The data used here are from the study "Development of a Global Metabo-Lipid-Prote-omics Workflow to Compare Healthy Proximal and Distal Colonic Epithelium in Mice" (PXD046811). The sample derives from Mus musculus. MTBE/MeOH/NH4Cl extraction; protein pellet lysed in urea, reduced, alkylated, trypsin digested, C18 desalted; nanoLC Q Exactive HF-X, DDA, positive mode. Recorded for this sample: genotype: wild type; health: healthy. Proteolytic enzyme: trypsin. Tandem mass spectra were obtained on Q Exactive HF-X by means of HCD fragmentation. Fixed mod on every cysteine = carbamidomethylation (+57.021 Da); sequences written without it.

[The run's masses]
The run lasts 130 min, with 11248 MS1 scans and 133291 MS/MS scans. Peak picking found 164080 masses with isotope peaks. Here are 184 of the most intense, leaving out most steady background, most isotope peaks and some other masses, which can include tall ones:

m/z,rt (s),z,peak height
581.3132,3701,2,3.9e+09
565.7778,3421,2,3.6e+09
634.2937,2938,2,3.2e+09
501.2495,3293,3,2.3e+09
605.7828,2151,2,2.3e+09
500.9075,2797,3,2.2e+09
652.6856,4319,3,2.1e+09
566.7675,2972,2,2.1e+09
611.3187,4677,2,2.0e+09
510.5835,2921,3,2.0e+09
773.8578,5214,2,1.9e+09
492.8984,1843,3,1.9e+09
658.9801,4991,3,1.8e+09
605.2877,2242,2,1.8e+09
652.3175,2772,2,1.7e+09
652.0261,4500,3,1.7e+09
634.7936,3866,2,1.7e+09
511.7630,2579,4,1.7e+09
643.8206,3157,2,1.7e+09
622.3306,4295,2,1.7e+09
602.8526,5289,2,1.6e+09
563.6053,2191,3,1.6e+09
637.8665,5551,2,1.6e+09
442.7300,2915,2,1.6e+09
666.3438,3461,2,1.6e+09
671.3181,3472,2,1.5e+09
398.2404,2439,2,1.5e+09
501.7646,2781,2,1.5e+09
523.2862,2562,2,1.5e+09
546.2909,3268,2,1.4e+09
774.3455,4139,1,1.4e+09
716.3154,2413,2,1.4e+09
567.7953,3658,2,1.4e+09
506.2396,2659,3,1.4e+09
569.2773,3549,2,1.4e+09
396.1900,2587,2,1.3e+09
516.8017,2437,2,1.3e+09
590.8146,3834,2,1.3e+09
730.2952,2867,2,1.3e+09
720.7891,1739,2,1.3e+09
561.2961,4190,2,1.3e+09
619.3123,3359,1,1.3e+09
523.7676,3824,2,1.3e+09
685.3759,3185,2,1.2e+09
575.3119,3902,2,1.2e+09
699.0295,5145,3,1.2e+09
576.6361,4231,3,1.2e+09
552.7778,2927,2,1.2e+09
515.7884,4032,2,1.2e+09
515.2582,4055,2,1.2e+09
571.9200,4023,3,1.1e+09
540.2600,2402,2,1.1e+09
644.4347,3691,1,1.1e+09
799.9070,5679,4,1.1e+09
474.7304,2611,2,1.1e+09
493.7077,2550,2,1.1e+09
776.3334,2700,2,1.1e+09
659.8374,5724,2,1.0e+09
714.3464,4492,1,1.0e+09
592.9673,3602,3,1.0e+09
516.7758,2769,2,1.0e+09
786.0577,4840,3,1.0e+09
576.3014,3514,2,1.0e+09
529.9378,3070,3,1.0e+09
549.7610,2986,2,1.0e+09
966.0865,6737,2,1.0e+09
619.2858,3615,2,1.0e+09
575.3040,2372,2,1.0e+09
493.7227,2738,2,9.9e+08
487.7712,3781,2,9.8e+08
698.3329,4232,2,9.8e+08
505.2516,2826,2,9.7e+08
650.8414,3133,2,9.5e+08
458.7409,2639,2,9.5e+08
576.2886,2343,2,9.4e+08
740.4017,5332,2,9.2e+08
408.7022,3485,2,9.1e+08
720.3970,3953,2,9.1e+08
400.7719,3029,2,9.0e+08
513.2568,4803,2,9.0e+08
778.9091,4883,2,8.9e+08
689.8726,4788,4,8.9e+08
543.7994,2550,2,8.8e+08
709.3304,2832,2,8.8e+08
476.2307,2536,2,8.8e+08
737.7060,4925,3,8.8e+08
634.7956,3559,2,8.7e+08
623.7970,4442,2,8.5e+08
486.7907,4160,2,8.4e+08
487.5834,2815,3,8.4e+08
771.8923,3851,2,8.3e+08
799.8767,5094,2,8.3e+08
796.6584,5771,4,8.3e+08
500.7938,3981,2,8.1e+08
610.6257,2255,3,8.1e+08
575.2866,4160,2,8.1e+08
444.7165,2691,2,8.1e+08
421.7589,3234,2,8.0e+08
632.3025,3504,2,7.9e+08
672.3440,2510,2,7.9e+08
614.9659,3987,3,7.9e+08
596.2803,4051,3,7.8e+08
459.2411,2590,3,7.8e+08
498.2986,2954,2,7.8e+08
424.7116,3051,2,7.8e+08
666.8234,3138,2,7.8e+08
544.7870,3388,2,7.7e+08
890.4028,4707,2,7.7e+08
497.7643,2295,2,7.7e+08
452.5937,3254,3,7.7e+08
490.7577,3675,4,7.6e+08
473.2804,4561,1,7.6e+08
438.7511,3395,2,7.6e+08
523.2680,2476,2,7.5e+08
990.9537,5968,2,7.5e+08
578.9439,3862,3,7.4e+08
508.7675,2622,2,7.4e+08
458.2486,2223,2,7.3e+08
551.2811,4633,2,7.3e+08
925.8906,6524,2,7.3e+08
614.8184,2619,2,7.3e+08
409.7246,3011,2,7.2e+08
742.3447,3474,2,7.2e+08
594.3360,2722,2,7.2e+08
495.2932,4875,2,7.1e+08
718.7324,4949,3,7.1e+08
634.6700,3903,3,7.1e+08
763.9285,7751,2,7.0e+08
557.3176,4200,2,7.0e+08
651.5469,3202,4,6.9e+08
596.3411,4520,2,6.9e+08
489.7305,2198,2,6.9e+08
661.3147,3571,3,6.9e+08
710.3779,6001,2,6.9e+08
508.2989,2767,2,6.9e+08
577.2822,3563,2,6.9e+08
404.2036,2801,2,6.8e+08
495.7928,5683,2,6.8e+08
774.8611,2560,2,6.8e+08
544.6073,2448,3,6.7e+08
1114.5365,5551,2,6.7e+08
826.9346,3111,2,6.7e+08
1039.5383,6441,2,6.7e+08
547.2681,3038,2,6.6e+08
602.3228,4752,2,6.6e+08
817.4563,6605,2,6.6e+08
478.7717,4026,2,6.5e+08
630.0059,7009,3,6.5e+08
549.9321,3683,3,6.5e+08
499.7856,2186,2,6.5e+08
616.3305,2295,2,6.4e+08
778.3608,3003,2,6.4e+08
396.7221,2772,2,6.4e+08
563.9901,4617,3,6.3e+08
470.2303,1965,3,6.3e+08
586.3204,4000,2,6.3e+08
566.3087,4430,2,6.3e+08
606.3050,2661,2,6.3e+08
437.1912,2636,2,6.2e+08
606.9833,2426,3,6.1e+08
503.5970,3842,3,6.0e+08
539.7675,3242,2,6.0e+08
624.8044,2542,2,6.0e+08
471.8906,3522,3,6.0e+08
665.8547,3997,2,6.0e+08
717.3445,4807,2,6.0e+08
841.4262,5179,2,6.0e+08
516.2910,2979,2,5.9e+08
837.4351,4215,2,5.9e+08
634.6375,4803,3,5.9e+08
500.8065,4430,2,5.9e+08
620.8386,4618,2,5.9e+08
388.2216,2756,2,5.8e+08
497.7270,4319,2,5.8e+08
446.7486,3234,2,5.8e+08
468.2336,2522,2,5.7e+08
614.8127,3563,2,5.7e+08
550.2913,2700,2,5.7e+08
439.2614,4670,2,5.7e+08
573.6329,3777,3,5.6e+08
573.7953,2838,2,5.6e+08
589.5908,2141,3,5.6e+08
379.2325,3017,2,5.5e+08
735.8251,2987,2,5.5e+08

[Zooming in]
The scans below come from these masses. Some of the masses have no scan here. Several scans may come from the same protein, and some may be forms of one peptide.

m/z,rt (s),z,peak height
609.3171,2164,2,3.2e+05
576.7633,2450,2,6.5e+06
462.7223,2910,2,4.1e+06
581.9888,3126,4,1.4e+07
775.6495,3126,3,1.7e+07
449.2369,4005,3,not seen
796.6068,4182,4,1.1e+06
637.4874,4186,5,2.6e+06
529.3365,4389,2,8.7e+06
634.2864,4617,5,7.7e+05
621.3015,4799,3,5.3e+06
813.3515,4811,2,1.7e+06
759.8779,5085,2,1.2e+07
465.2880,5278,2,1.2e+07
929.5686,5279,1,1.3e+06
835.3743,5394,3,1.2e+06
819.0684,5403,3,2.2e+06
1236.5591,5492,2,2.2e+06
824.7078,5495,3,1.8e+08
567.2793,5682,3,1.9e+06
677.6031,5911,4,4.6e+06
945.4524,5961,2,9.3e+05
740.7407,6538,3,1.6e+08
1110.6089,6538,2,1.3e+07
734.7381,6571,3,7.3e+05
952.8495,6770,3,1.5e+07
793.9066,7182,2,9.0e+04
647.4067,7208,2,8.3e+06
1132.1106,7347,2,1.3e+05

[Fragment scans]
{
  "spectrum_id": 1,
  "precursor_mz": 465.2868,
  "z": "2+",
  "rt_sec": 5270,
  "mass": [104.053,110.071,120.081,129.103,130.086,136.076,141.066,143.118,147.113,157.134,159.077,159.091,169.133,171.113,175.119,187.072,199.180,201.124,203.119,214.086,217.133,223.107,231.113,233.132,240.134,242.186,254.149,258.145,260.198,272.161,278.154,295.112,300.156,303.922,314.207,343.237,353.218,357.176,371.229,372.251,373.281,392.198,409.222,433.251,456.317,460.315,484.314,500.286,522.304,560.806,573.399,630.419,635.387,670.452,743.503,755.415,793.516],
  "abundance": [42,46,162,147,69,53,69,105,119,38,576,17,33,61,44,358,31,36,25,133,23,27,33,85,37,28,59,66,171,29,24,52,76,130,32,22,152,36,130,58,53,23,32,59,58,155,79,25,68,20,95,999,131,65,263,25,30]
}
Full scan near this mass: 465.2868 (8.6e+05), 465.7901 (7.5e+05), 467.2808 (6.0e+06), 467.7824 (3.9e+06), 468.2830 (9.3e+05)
Leading candidate: DAIGISLLK
Certainty: 99%
Peak identities: y6 630.42, a2 159.08, b2 187.07, y7 743.50, y2 260.20, y4 460.32, y1-H2O 129.10, internal IGIS 371.23, y1 147.11, internal IG-CO 143.12, y5 573.40, b3 300.16, y1-NH3 130.09, internal GIS 258.15, internal IG 171.11, y7^2 372.25, y3 373.28, internal GIS-H2O 240.13, internal IS 201.12, b4 357.18, internal ISL 314.21, a3 272.16, y2-H2O 242.19

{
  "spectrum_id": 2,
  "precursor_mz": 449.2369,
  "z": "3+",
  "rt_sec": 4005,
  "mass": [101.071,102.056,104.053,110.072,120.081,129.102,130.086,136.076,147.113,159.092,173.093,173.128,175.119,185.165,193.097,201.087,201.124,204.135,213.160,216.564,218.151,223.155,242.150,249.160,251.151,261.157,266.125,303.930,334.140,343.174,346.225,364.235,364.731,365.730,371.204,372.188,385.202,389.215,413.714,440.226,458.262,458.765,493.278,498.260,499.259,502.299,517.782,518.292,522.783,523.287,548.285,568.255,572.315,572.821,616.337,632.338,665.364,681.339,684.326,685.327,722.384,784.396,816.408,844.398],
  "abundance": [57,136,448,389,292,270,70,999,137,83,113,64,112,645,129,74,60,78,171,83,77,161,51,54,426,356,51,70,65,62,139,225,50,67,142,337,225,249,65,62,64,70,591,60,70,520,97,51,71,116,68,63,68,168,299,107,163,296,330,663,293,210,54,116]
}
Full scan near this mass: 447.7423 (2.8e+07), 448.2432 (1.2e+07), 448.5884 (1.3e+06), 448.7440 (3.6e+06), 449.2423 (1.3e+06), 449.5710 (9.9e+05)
Leading candidate: HLIEMGYLQGGK
Certainty: 99%
Peak identities: Y immonium 136.08, b4 493.28, y5 502.30, M immonium 104.05, b2 251.15, H immonium 110.07, y3 261.16, y4-NH3 372.19, b6 681.34, y7 722.38, y1-H2O 129.10, y4 389.22, b3 364.24, y6 665.36, a2 223.16, y4-H2O 371.20, b3-H2O 346.23, y1 147.11, E immonium 102.06, b7 844.40, y2 204.14, y1-NH3 130.09, y10^2 548.29, Q immonium 101.07, a7 816.41, internal LQ 242.15

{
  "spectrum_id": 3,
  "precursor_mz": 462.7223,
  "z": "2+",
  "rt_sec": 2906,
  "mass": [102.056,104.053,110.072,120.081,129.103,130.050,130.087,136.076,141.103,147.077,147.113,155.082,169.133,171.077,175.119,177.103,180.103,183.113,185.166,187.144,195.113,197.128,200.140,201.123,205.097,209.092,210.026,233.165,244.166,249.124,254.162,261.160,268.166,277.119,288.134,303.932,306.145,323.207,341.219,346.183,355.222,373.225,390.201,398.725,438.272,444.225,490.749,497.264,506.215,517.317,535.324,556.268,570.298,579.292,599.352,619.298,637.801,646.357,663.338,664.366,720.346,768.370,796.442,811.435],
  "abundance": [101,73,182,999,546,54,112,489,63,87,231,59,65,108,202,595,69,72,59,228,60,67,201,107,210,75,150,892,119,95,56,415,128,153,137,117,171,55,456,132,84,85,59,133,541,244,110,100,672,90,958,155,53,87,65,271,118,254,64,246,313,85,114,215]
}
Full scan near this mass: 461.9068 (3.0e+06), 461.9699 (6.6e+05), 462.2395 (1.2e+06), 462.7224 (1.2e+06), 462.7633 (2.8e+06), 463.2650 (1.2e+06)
Leading candidate: GFTICGNR
Certainty: 99%
Peak identities: F immonium 120.08, y4 506.22, a2 177.10, y6 720.35, y5 619.30, b2 205.10, y1 175.12, b3 306.15, b3-H2O 288.13, y3 346.18
Further peaks fit a co-eluting peptide: IFEPPPPK (2+, m/z 462.76): y1 147.11, y2 244.17, b2 261.16, y3 341.22, b3 390.20, y4 438.27, y5 535.32, y6 664.37, y7 811.44

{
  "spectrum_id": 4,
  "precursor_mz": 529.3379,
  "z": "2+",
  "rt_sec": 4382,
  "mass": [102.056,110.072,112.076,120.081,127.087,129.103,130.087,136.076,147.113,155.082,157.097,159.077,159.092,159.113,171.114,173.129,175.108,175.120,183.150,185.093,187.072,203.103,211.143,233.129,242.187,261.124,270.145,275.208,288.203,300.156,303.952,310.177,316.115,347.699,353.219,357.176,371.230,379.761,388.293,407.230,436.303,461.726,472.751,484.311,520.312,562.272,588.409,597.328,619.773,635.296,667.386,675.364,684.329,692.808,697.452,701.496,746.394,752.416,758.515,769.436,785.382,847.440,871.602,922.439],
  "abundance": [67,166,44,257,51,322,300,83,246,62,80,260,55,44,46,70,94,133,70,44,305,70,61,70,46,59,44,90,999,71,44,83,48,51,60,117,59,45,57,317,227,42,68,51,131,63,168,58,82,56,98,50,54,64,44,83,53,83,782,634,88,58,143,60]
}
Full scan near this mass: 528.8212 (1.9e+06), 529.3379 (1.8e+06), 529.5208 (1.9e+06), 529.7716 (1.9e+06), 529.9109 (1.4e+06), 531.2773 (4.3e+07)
Against scan 1, the neutral mass is about 128.10 Da heavier. Recurring here: that scan's b2, b3, b4 and y1. Shifted by that mass: that scan's y2 to 388.29 (y3 here), y4 to 588.41 (y5 here), y5 to 701.50 (y6 here), y6 to 758.52 (y7 here), y7 to 871.60 (y8 here).
Leading candidate: DAIGISLLKK
Certainty: 99%
Peak identities: y7 758.52, y1-H2O 129.10, b2 187.07, y1-NH3 130.09, a2 159.08, y1 147.11, y8^2 436.30, y5 588.41, y8 871.60, b4 357.18, y2 275.21, y6 701.50, b3 300.16, internal IGIS 371.23, y3 388.29, y7^2 379.76

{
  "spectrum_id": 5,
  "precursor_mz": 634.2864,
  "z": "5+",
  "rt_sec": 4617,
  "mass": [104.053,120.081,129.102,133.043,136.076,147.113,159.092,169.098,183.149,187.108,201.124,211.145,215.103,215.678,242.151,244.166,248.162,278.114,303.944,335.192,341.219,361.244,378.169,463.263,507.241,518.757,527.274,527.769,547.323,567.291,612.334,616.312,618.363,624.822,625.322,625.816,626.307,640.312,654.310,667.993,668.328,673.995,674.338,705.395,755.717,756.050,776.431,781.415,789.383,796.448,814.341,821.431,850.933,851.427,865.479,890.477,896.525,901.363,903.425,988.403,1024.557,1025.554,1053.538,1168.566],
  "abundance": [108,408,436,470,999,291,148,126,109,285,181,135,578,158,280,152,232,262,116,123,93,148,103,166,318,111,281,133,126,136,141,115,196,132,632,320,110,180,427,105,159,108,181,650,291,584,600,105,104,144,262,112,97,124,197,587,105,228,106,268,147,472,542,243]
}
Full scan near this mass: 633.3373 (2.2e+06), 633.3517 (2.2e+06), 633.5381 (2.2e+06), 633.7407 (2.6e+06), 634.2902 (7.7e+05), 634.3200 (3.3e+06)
Leading candidate: LPMPYLKDELHHSGWNTCSSCFGDSTK
Certainty: 90%
Peak identities: Y immonium 136.08, C(cam) immonium 133.04, y1-H2O 129.10, y6 654.31, F immonium 120.08, y5 507.24, y1 147.11, y9 988.40, y7 814.34, y2 248.16, y8 901.36, b16^3 640.31, y3-H2O^2 159.09, b2 211.15, y3 335.19, a2 183.15, M immonium 104.05, b17^3 674.00

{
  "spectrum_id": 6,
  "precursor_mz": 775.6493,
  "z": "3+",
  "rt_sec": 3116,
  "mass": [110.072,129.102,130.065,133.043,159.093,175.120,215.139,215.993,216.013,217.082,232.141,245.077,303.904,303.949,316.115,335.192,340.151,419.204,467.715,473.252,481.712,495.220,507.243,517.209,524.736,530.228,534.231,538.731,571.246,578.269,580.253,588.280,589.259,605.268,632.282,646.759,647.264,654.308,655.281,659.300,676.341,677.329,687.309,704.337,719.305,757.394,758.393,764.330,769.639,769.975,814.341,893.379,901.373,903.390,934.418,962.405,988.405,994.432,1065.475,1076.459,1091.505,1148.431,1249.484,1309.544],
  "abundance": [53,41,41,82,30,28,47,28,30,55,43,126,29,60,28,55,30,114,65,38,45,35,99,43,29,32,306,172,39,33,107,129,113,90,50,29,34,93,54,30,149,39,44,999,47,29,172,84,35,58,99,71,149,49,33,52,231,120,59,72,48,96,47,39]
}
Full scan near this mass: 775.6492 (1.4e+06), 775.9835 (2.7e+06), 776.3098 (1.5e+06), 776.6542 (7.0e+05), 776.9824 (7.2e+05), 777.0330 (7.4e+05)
Against scan 5, the neutral mass is about 842.47 Da lighter. Shared peaks include scan 5's y3, y5, y6, y7, y8 and y9.
Leading candidate: DELHHSGWNTCSSCFGDSTK
Certainty: 99%
Peak identities: y9 988.41, b9^2 538.73, y8 901.37, b2 245.08, b10^2 589.26, b10-H2O^2 580.25, y5 507.24, y7 814.34, y10 1148.43, y6 654.31, C(cam) immonium 133.04, b9 1076.46, parent-NH3^3 769.98, a2 217.08, y3 335.19, H immonium 110.07, b8 962.41, b5 632.28, y11 1249.48, b6 719.31, b8^2 481.71, y1-H2O 129.10, parent-H2O^3 769.64, b4 495.22, a8 934.42, y3-H2O^2 159.09, b3-H2O 340.15

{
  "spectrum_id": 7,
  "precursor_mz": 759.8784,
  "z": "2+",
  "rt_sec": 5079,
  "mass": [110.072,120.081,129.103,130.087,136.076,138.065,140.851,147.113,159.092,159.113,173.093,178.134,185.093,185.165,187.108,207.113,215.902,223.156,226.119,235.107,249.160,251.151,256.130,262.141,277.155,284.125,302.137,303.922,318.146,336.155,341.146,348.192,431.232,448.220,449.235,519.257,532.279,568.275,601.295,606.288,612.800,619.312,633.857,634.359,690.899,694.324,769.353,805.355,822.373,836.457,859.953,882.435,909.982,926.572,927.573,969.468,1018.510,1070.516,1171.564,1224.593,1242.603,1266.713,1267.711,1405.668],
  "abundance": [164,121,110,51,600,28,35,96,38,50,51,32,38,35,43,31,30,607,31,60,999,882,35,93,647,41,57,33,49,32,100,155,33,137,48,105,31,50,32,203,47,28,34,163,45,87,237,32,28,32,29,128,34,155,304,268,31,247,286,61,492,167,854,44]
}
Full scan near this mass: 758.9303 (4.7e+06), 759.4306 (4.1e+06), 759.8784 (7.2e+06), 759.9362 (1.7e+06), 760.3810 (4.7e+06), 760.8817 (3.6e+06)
Leading candidate: LYATTSLYSAWDK
Certainty: 99%
Peak identities: a2 249.16, b2 277.16, Y immonium 136.08, y11 1242.60, y10 1171.56, y8 969.47, y9 1070.52, y6 769.35, y5 606.29, b3 348.19, y3 448.22, y7 882.44, y1-H2O 129.10, y4 519.26, y1 147.11, y2 262.14, y11-H2O 1224.59, internal YA 235.11, y1-NH3 130.09, internal AT 173.09, internal YAT-H2O 318.15, b4 449.24, y11-H2O^2 612.80, y12 1405.67, W immonium 159.09, b4-H2O 431.23, internal YAT 336.16, internal YA-CO 207.11, b5-H2O 532.28, b6-H2O 619.31

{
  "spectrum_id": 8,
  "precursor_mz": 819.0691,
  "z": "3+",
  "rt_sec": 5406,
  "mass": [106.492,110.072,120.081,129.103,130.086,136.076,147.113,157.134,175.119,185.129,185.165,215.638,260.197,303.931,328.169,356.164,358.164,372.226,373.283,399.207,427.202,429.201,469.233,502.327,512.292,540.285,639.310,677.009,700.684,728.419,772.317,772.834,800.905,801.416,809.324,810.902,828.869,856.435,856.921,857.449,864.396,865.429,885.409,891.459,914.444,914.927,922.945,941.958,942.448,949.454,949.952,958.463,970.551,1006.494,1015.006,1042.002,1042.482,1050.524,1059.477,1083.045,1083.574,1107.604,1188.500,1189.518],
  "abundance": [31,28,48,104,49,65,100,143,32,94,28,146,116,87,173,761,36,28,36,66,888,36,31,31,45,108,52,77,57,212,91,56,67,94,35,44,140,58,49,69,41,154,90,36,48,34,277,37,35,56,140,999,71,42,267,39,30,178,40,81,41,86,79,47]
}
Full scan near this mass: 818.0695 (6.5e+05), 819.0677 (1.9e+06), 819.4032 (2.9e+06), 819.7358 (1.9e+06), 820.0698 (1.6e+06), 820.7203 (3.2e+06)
Leading candidate: (pyro)-QMIAIADENQNHHLEPEEILK
Certainty: 99%
Peak identities: y16^2 958.46, b4 427.20, b3 356.16, y15^2 922.95, y17^2 1015.01, y6 728.42, y18^2 1050.52, a3 328.17, y14^2 865.43, internal IA-CO 157.13, y16-NH3^2 949.95, y2 260.20, b5 540.29, y1-H2O 129.10, y1 147.11, internal IA 185.13, y9 1107.60, y8 970.55, y13^2 800.91, a4 399.21, y18^3 700.68, y16-H2O^2 949.45, y1-NH3 130.09, y14-NH3^2 856.92, a5 512.29, y17-NH3^2 1006.49, b15^2 864.40, y18-NH3^2 1042.00, internal IADE 429.20, y3 373.28, y4 502.33, internal LEPE 469.23, H immonium 110.07

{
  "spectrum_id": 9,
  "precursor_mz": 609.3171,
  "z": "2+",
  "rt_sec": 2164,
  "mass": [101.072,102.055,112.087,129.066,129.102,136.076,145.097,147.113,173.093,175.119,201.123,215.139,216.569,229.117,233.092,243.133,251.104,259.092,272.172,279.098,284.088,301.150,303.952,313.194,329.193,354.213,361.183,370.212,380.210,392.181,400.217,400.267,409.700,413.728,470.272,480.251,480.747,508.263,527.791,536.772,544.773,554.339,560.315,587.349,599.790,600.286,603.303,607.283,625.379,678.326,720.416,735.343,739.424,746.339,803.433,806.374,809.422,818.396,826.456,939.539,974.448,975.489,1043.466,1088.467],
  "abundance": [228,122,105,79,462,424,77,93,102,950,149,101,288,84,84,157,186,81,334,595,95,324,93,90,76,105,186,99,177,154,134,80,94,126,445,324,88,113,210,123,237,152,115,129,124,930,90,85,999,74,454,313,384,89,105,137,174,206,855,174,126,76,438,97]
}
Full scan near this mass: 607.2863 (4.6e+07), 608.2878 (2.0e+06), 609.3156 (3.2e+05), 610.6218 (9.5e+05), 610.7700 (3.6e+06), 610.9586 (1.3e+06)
Leading candidate: YDISNPQKPR
Certainty: 99%
Peak identities: y5 625.38, y1 175.12, y7 826.46, b2 279.10, y8^2 470.27, Y immonium 136.08, y6 739.42, y2 272.17, Q immonium 101.07, y9^2 527.79, a2 251.10, y7-NH3 809.42, y8 939.54, b3 392.18, internal IS 201.12, y7^2 413.73, R-NH3 immonium 112.09, internal PQK 354.21, y6^2 370.21, y5^2 313.19, internal DI 229.12, y3 400.27

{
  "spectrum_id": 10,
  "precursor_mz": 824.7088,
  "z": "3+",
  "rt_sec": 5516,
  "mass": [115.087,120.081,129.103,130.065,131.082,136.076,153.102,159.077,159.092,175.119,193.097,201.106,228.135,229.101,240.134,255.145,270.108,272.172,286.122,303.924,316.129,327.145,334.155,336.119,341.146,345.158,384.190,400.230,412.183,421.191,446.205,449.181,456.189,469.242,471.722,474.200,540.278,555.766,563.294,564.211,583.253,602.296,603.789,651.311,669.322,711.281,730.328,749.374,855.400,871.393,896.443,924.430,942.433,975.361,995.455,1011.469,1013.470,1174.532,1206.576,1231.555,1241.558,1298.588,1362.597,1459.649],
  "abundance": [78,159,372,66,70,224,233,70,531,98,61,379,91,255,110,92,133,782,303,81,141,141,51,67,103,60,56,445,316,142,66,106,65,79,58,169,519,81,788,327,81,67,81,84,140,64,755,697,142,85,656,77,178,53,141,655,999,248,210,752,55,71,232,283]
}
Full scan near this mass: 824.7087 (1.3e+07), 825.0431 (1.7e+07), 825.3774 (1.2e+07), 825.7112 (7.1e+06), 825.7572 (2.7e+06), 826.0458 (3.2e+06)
Leading candidate: GTWEKPGDAAPMGYDFWYQPR
Certainty: 99%
Peak identities: b10 1013.47, y4 563.29, y2 272.17, y11^2 730.33, y9 1231.56, y5 749.37, y6 896.44, y7 1011.47, W immonium 159.09, y3 400.23, internal PM-CO 201.11, internal PMGYD 564.21, internal PGDAA 412.18, internal PMG 286.12, y11 1459.65, internal PM 229.10, y8 1174.53, y10 1362.60, Y immonium 136.08, b9 942.43, b4 474.20, F immonium 120.08, b3-H2O 327.15, internal WE 316.13, b10-H2O 995.46, internal PGD 270.11, internal AAP 240.13, internal DFW 449.18, internal PGDA 341.15, y1 175.12, y2-NH3 255.15, b8 871.39, b11^2 555.77, b9-H2O 924.43, b13 1298.59, b2 159.08, a2 131.08, b5 602.30, internal GYD 336.12, a4 446.21, b4-H2O 456.19, internal PMGYDF 711.28, b3 345.16, b9^2 471.72, b12 1241.56, internal FW 334.16

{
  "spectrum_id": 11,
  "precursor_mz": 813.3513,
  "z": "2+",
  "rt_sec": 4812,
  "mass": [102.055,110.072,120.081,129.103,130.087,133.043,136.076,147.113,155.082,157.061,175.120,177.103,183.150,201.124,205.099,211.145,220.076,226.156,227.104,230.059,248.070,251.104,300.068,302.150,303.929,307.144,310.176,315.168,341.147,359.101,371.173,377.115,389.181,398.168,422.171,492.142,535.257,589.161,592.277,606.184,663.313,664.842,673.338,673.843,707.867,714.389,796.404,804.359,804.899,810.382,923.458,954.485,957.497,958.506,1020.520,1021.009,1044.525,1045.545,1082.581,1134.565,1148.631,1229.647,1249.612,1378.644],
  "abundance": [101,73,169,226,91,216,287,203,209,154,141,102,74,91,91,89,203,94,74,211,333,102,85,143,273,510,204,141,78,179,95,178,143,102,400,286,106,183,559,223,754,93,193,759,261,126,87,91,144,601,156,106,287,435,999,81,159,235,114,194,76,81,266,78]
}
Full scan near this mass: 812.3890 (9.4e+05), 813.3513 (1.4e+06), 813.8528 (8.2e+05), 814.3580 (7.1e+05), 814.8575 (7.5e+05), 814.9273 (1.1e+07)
Leading candidate: CSEDNPLFAGIDCK
Certainty: 99%
Peak identities: y9 1020.52, y6 663.31, y7 810.38, y5 592.28, y2 307.14, y3 422.17, b2 248.07, b4 492.14, y1-H2O 129.10, b5 606.18, a1 133.04, b2-H2O 230.06, a2 220.08, y1 147.11, y10 1134.57, b5-NH3 589.16, b3-H2O 359.10, b3 377.12, F immonium 120.08, y8 923.46, y4 535.26, E immonium 102.06, y1-NH3 130.09, internal PL 211.15, y12 1378.64, internal PL-CO 183.15

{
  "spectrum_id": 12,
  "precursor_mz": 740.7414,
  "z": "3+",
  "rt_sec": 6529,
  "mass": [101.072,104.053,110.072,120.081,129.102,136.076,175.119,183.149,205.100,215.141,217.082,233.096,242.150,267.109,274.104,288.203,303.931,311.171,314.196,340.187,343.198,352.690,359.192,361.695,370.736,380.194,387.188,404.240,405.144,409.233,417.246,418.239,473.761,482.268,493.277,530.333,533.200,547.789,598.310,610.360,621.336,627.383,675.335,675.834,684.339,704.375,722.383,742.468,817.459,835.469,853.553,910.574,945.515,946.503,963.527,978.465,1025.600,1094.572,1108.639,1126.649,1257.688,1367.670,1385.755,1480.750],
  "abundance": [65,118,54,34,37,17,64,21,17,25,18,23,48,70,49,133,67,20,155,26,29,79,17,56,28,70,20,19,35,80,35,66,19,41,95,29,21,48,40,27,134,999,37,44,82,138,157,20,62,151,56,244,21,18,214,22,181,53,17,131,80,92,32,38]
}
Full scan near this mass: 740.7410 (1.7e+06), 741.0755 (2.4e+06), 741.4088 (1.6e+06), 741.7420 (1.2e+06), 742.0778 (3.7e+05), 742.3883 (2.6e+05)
Leading candidate: HEIIQTLQMTDGLIPLEIR
Certainty: 99%
Peak identities: y5 627.38, y8 910.57, b8 963.53, y9 1025.60, b6 722.38, y5^2 314.20, b7 835.47, b6-H2O 704.38, b5 621.34, y2 288.20, y10 1126.65, M immonium 104.05, b4 493.28, b12 1367.67, b12^2 684.34, y11 1257.69, b7-H2O^2 409.23, b6-H2O^2 352.69, b3 380.19, b2 267.11, b7^2 418.24, Q immonium 101.07, y1 175.12, b7-H2O 817.46, b6^2 361.70, y7 853.55, H immonium 110.07, b9 1094.57, internal TDG 274.10, internal IQ 242.15, b9^2 547.79, b12-H2O^2+i 675.83, b8^2 482.27, b10^2 598.31, b13 1480.75, b12-H2O^2 675.34, y3 417.25, internal MTDG 405.14, y12 1385.76, y4 530.33, internal IQT 343.20, y6^2 370.74, y5-NH3 610.36, internal PLE 340.19, internal TL 215.14, internal MT 233.10, b8-H2O 945.52, b5^2 311.17, internal TDGL 387.19, b8-NH3 946.50, internal TD 217.08, internal MT-CO 205.10, y10-H2O 1108.64

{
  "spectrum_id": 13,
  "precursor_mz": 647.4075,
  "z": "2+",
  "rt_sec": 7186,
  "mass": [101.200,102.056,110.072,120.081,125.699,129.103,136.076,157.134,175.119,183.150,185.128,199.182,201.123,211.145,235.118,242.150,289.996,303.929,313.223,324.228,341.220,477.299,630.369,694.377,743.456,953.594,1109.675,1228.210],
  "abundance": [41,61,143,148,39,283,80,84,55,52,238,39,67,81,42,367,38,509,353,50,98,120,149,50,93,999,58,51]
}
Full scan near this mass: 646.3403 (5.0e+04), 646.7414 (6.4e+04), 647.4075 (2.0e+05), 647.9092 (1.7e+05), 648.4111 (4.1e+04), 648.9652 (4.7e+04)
Leading candidate: LAGVPLIGWVLR
Certainty: 99%
Peak identities: y8 953.59, b3 242.15, a4 313.22, b2 185.13, y5 630.37, y8^2 477.30, b4 341.22, y6 743.46, a2 157.13, internal PL 211.15, y10 1109.68, y1 175.12, internal PL-CO 183.15, internal PLI 324.23

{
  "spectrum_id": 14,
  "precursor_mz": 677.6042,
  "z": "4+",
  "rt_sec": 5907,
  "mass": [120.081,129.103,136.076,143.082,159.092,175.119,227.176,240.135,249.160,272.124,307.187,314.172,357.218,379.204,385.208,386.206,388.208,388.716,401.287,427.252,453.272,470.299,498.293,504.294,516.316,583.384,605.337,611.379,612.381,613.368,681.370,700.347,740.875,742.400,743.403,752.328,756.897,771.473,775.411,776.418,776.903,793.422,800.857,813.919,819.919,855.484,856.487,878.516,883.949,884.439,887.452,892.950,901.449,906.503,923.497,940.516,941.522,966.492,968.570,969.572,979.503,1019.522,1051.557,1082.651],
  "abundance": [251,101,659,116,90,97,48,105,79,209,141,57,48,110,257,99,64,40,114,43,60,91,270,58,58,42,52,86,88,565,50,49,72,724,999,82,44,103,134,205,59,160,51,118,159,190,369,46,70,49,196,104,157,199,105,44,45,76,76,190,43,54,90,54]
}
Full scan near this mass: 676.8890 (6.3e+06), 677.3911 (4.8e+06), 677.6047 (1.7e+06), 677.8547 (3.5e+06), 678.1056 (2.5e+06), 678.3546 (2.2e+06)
Leading candidate: RLYATTSLYSAWDKQFYPDLIR
Certainty: 99%
Peak identities: Y immonium 136.08, y5 613.37, F immonium 120.08, b8 906.50, b7 793.42, y13^2 819.92, y14^2 901.45, y5^2 307.19, b7-H2O 775.41, y3 401.29, y7 923.50, b15^2 892.95, y1 175.12, W immonium 159.09, y8 1051.56, b16^2 966.49, y11^2 740.88, b15-H2O^2 883.95, b7-H2O^2 388.21, b4 504.29, y4 516.32, b5 605.34, b15-NH3^2 884.44, internal LI 227.18, a8 878.52, y6^2 388.72
Further peaks fit a co-eluting peptide: AAELLLPAAAAWR (2+, m/z 676.89): b2 143.08, b3 272.12, b4 385.21, b5 498.29, b6 611.38, y7 742.40, y8 855.48, y9 968.57

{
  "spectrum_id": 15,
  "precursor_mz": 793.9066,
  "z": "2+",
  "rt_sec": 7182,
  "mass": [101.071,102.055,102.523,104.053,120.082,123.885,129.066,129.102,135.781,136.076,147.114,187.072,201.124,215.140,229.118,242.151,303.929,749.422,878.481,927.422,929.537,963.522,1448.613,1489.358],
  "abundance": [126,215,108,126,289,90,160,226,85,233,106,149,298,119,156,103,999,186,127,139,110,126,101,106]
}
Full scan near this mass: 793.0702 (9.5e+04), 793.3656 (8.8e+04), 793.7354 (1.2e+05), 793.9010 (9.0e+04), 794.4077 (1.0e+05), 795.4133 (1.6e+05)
Leading candidate: no reliable match

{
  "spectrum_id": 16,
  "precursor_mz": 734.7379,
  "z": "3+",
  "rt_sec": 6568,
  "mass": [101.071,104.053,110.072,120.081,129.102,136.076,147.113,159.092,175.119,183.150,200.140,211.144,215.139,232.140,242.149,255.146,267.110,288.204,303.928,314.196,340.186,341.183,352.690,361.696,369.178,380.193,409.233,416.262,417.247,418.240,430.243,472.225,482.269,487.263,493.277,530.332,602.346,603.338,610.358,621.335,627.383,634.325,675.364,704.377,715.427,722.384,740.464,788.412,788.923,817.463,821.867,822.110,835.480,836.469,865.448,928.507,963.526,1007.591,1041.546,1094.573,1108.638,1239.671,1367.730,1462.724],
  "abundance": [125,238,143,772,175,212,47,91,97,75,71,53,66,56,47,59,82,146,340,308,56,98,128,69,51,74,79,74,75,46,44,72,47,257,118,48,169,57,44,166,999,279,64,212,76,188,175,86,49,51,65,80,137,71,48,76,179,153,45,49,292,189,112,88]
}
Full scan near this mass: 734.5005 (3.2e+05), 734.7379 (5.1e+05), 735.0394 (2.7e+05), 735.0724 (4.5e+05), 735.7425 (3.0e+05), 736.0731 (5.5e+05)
Against scan 12, this peptide measures about 18.01 Da lighter. Shared peaks include that scan's b8^2, b9, y1, y2, y3, y4, y5 and y5^2. Moved by the same mass: scan 12's b13 to 1462.72, y9 to 1007.59, y10 to 1108.64, y11 to 1239.67, y12 to 1367.73.
Leading candidate: HEIIQTLQMTD(-h2o)GLIPLEIR
Certainty: 85%
Close rivals: none of these (15%)
Peak identities: y5 627.38, y5^2 314.20, y10 1108.64, M immonium 104.05, b6-H2O 704.38, y11 1239.67, b6 722.38, b8 963.53, y6 740.46, b5 621.34, y9 1007.59, y2 288.20, H immonium 110.07, b6-H2O^2 352.69, Q immonium 101.07, b4 493.28, y12 1367.73, y1 175.12, b13 1462.72, b14^2 788.41, b2 267.11, b7-H2O^2 409.23, internal IP-CO 183.15, y3 417.25, b3 380.19, b6^2 361.70, internal TL 215.14, y12-H2O^2 675.36, internal PLE 340.19, internal IP 211.14, b7-H2O 817.46, internal TD(-h2o)GL 369.18, b9 1094.57, y4 530.33, b8^2 482.27, internal IQ 242.15, b7^2 418.24, y5-NH3 610.36

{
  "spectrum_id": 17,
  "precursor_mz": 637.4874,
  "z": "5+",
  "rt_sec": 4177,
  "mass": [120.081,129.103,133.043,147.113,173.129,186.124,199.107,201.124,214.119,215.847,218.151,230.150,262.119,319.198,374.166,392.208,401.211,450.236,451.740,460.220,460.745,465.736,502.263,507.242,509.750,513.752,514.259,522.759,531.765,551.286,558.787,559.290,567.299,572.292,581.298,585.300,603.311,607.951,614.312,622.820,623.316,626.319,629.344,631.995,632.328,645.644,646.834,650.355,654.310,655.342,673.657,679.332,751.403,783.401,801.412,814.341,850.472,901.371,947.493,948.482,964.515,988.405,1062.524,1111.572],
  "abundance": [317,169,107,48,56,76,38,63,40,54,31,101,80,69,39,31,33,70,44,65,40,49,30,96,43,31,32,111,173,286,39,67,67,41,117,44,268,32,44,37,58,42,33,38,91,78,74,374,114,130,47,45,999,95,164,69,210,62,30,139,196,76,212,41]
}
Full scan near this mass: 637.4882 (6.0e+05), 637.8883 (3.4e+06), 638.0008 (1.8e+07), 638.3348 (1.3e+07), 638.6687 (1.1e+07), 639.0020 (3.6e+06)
Compared with scan 5, this peptide measures about 16.01 Da heavier. Recurring here: scan 5's y1, y5, y6, y7, y8 and y9. Moved by the same mass, divided by the ion's charge: scan 5's b16^3 to 645.64, b17^3 to 679.33.
Leading candidate: LPM(ox)PYLKDELHHSGWNTCSSCFGDSTK
Certainty: 90%
Peak identities: F immonium 120.08, y1-H2O 129.10, y6 654.31, C(cam) immonium 133.04, y2-H2O 230.15, y5 507.24, b16^3 645.64, y9 988.41, y7 814.34, y8 901.37, y1 147.11, b17^3 679.33
Further peaks fit a co-eluting peptide: TKSTGGAPTFNVTVTMTAK (3+, m/z 638.00): y2 218.15, y3 319.20, y4 450.24, y5 551.29, b7 603.31, y6 650.36, y7 751.40, b9 801.41, y8 850.47, b10 948.48, y9 964.52, b11 1062.52

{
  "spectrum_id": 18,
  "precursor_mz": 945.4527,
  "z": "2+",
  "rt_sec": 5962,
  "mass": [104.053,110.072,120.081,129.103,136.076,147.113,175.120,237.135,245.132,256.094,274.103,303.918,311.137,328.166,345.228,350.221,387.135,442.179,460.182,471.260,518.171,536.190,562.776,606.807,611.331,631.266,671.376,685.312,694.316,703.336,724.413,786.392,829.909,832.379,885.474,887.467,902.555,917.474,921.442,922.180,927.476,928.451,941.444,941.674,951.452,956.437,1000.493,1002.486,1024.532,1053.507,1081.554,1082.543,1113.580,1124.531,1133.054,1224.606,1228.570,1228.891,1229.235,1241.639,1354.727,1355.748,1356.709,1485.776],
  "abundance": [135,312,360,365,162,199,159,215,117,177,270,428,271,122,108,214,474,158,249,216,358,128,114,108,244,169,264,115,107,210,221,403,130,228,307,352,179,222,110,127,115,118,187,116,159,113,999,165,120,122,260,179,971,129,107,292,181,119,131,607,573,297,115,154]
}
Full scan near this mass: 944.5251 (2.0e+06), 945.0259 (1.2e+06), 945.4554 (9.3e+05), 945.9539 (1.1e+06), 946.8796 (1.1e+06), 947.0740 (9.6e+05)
Leading candidate: EGSMMLQIDVDTVN(-nh3)GGLK
Certainty: 70%
Close rivals: none of these (30%)
Peak identities: y10 1000.49, y11 1113.58, y12 1241.64, y13 1354.73, b4-H2O 387.14, y8 786.39, y1-H2O 129.10, b5-H2O 518.17, y9 885.47, y12-NH3 1224.61, internal VN(-nh3)GG 311.14, b3 274.10, y7 671.38, y5 471.26, y1 147.11, b3-H2O 256.09, b6-H2O 631.27, y14 1485.78, M immonium 104.05, b5 536.19, internal ML 245.13

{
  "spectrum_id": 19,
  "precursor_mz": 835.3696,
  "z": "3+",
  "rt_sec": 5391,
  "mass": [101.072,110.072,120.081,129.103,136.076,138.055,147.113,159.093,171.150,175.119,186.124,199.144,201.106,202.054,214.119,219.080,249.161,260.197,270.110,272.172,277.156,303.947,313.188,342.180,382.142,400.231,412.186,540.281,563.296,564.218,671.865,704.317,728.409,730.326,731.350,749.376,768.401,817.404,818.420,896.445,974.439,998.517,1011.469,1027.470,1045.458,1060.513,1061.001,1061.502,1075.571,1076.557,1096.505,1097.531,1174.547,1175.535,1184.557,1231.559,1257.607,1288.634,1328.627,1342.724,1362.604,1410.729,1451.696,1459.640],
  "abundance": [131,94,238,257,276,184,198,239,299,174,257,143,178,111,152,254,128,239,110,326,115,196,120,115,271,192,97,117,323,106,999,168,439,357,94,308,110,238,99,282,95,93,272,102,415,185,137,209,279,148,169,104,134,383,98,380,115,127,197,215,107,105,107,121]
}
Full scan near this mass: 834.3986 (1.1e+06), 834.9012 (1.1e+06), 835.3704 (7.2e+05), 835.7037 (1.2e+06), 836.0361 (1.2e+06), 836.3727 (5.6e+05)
Compared with scan 10, this peptide measures about 31.98 Da heavier. Shared peaks include that scan's y5, y6, y7, y8, y9, y10, y11 and y11^2. Shifted by that mass: scan 10's b10 to 1045.46.
Leading candidate: GTW(diox)EKPGDAAPMGYDFWYQPR
Certainty: 80%
Close rivals: none of these (20%)
Peak identities: b10 1045.46, y9 1231.56, y11^2 730.33, y2 272.17, y4 563.30, y5 749.38, y6 896.45, Y immonium 136.08, y7 1011.47, W immonium 159.09, F immonium 120.08, y3 400.23, y1 175.12, y8 1174.55, Q immonium 101.07, y11 1459.64, internal PGD 270.11, y10 1362.60, internal PMGYD 564.22, internal PGDAA 412.19, b9 974.44, b6 731.35

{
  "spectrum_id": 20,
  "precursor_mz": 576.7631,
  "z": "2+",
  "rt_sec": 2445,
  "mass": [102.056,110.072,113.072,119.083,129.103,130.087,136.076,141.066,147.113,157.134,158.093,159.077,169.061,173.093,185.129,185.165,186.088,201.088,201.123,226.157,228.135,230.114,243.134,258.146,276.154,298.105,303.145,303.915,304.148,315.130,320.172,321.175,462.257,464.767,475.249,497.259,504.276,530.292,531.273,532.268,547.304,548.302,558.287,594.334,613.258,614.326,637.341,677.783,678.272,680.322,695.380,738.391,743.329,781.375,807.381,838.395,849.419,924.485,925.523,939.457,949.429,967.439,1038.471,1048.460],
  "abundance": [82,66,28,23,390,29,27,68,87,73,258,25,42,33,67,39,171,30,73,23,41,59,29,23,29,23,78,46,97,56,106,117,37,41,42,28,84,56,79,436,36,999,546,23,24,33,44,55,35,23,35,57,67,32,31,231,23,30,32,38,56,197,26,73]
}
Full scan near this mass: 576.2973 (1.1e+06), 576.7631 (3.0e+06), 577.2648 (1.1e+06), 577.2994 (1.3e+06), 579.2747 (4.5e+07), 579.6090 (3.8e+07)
Leading candidate: NAEGTW(diox)SVEK
Certainty: 90%
Peak identities: y1-H2O 129.10, a2 158.09, y7 838.40, y8 967.44, b2 186.09, y1 147.11, E immonium 102.06, y8-H2O 949.43, b3 315.13, b2-NH3 169.06, y4 462.26, y6 781.38, y1-NH3 130.09, y2 276.15, y9 1038.47, y2-H2O 258.15, b3-NH3 298.11, y5 680.32

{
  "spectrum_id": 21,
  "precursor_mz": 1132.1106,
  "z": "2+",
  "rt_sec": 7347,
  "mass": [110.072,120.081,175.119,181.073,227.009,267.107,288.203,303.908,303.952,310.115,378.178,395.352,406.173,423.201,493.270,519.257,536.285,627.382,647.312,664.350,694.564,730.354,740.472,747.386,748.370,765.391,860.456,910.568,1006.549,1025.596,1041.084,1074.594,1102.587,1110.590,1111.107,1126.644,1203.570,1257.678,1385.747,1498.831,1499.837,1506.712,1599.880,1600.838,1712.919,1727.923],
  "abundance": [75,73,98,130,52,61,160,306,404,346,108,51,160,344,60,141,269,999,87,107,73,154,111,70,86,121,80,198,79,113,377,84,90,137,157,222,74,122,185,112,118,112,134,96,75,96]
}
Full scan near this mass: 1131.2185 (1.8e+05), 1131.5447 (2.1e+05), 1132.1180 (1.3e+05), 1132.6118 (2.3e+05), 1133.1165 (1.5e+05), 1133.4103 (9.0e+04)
Against scan 12, the neutral mass is about 43.00 Da heavier. Shared peaks include scan 12's y1, y2, y5, y8, y9, y10, y11 and y12. Shifted by that mass: scan 12's b2 to 310.12, b3 to 423.20, b4 to 536.29, b5 to 664.35, b6 to 765.39.
Leading candidate: (carb)-HEIIQTLQMTDGLIPLEIR
Certainty: 90%
Peak identities: y5 627.38, b2 310.12, b3 423.20, b4 536.29, y10 1126.64, y8 910.57, y12 1385.75, y2 288.20, y14 1599.88, b1 181.07, y11 1257.68, b6 765.39, y13+i 1499.84, y9 1025.60, y13 1498.83, b13-NH3 1506.71, y6 740.47, b5 664.35, y1 175.12, y15 1727.92, b5-NH3 647.31, b6-NH3 748.37, b7-H2O 860.46, b8 1006.55, H immonium 110.07, b6-H2O 747.39

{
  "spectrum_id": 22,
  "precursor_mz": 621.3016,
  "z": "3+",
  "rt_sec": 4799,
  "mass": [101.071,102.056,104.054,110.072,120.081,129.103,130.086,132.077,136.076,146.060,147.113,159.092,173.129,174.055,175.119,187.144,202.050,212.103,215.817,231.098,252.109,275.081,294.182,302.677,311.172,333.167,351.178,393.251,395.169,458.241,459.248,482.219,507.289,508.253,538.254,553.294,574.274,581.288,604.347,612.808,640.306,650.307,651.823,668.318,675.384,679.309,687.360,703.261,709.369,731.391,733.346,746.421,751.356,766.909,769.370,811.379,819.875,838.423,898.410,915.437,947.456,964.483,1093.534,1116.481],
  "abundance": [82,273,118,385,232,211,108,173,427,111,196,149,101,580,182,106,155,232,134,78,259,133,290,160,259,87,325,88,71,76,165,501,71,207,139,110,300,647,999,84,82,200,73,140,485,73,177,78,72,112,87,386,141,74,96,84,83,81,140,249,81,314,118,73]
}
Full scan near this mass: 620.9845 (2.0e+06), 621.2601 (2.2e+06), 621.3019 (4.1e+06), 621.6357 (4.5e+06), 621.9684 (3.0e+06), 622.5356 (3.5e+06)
Leading candidate: HNVMVSTEW(diox)AAPNVFK
Certainty: 90%
Peak identities: y5 604.35, b5 581.29, b4 482.22, y6 675.38, y7 746.42, H immonium 110.07, b3 351.18, y8 964.48, y2 294.18, E immonium 102.06, b2 252.11, internal PNV 311.17, F immonium 120.08, internal PN 212.10, y1-H2O 129.10, b6-H2O 650.31, y1 147.11, y5^2 302.68, W immonium 159.09, b7-H2O 751.36, b8 898.41, b6 668.32, M immonium 104.05, y9 1093.53, a5 553.29, y1-NH3 130.09, b7 769.37, y3 393.25, b3-H2O 333.17, y8-NH3 947.46, internal TE 231.10, internal PNVF 458.24, b9 1116.48, y4 507.29

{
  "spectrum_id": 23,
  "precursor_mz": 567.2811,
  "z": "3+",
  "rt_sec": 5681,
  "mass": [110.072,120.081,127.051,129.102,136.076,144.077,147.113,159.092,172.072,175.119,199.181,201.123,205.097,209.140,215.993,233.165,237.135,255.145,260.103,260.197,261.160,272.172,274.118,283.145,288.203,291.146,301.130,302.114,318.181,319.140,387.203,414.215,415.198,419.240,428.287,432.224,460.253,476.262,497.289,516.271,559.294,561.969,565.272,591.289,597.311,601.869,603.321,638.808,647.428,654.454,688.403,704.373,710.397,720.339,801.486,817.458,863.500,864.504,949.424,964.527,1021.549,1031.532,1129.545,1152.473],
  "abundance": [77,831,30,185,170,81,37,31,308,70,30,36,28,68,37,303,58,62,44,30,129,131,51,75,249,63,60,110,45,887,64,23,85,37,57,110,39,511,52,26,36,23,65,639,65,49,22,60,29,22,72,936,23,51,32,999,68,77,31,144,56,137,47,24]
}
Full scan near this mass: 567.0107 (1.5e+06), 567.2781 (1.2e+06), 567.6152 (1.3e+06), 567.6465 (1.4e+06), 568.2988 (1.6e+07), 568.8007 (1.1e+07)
Leading candidate: FLYFSNW(diox)LHGDIR
Certainty: 70%
Close rivals: none of these (30%)
Peak identities: F immonium 120.08, a2 233.17, y2 288.20, Y immonium 136.08, b2 261.16, H immonium 110.07, y1 175.12, y9^2 565.27, y5 597.31, y10^2 638.81, y11^2 720.34, y9 1129.55, y4 460.25, W immonium 159.09, y6 710.40

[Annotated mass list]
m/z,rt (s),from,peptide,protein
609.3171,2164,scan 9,YDISNPQKPR,Selenbp1 (or a close relative)
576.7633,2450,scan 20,NAEGTW(diox)SVEK,Selenbp1
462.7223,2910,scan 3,GFTICGNR,Ndufaf3
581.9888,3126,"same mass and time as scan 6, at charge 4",DELHHSGWNTCSSCFGDSTK,Selenbp1 (or a close relative)
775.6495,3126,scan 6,DELHHSGWNTCSSCFGDSTK,Selenbp1 (or a close relative)
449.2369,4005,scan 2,HLIEMGYLQGGK,Cmas
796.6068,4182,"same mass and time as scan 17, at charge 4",LPM(ox)PYLKDELHHSGWNTCSSCFGDSTK,Selenbp1 (or a close relative)
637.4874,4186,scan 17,LPM(ox)PYLKDELHHSGWNTCSSCFGDSTK,Selenbp1 (or a close relative)
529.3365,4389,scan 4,DAIGISLLKK,Cmas
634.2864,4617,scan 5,LPMPYLKDELHHSGWNTCSSCFGDSTK,Selenbp1 (or a close relative)
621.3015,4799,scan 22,HNVMVSTEW(diox)AAPNVFK,Selenbp1 (or a close relative)
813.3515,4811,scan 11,CSEDNPLFAGIDCK,Atp2a3
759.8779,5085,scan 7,LYATTSLYSAWDK,Selenbp1
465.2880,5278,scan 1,DAIGISLLK,Cmas
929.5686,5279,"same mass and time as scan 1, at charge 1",DAIGISLLK,Cmas
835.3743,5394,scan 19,GTW(diox)EKPGDAAPMGYDFWYQPR (uncertain),"Selenbp1, if the peptide is right"
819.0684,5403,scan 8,(pyro)-QMIAIADENQNHHLEPEEILK,Sdf4
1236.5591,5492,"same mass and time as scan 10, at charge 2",GTWEKPGDAAPMGYDFWYQPR,Selenbp1
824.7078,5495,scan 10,GTWEKPGDAAPMGYDFWYQPR,Selenbp1
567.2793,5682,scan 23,FLYFSNW(diox)LHGDIR (uncertain),"Selenbp1 (or a close relative), if the peptide is right"
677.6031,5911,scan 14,RLYATTSLYSAWDKQFYPDLIR,Selenbp1
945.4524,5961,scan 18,EGSMMLQIDVDTVN(-nh3)GGLK (uncertain),"Selenbp1, if the peptide is right"
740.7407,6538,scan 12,HEIIQTLQMTDGLIPLEIR,Selenbp1 (or a close relative)
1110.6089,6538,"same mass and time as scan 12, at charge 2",HEIIQTLQMTDGLIPLEIR,Selenbp1 (or a close relative)
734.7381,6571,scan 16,HEIIQTLQMTD(-h2o)GLIPLEIR,Selenbp1 (or a close relative)
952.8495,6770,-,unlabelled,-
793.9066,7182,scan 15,unlabelled,-
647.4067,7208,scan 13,LAGVPLIGWVLR,Cmas
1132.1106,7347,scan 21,(carb)-HEIIQTLQMTDGLIPLEIR,Selenbp1 (or a close relative)

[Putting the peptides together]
- Scans 1, 2, 4 and 13: 4 peptides of N-acylneuraminate cytidylyltransferase (Cmas, Q99KK2). These scans cover residues 64-75, 221-232 and 305-314 of its 432 residues.
- Scans 5, 6, 7, 9, 10, 12, 14, 16, 17, 20, 21 and 22: 9 peptides of Methanethiol oxidase (Selenbp1, P17563). These scans cover residues 63-89, 175-211, 236-254, 280-289, 335-344 and 398-419 of its 472 residues. 5 of the peptides could also come from a close relative. Scans 18, 19 and 23 may belong here too.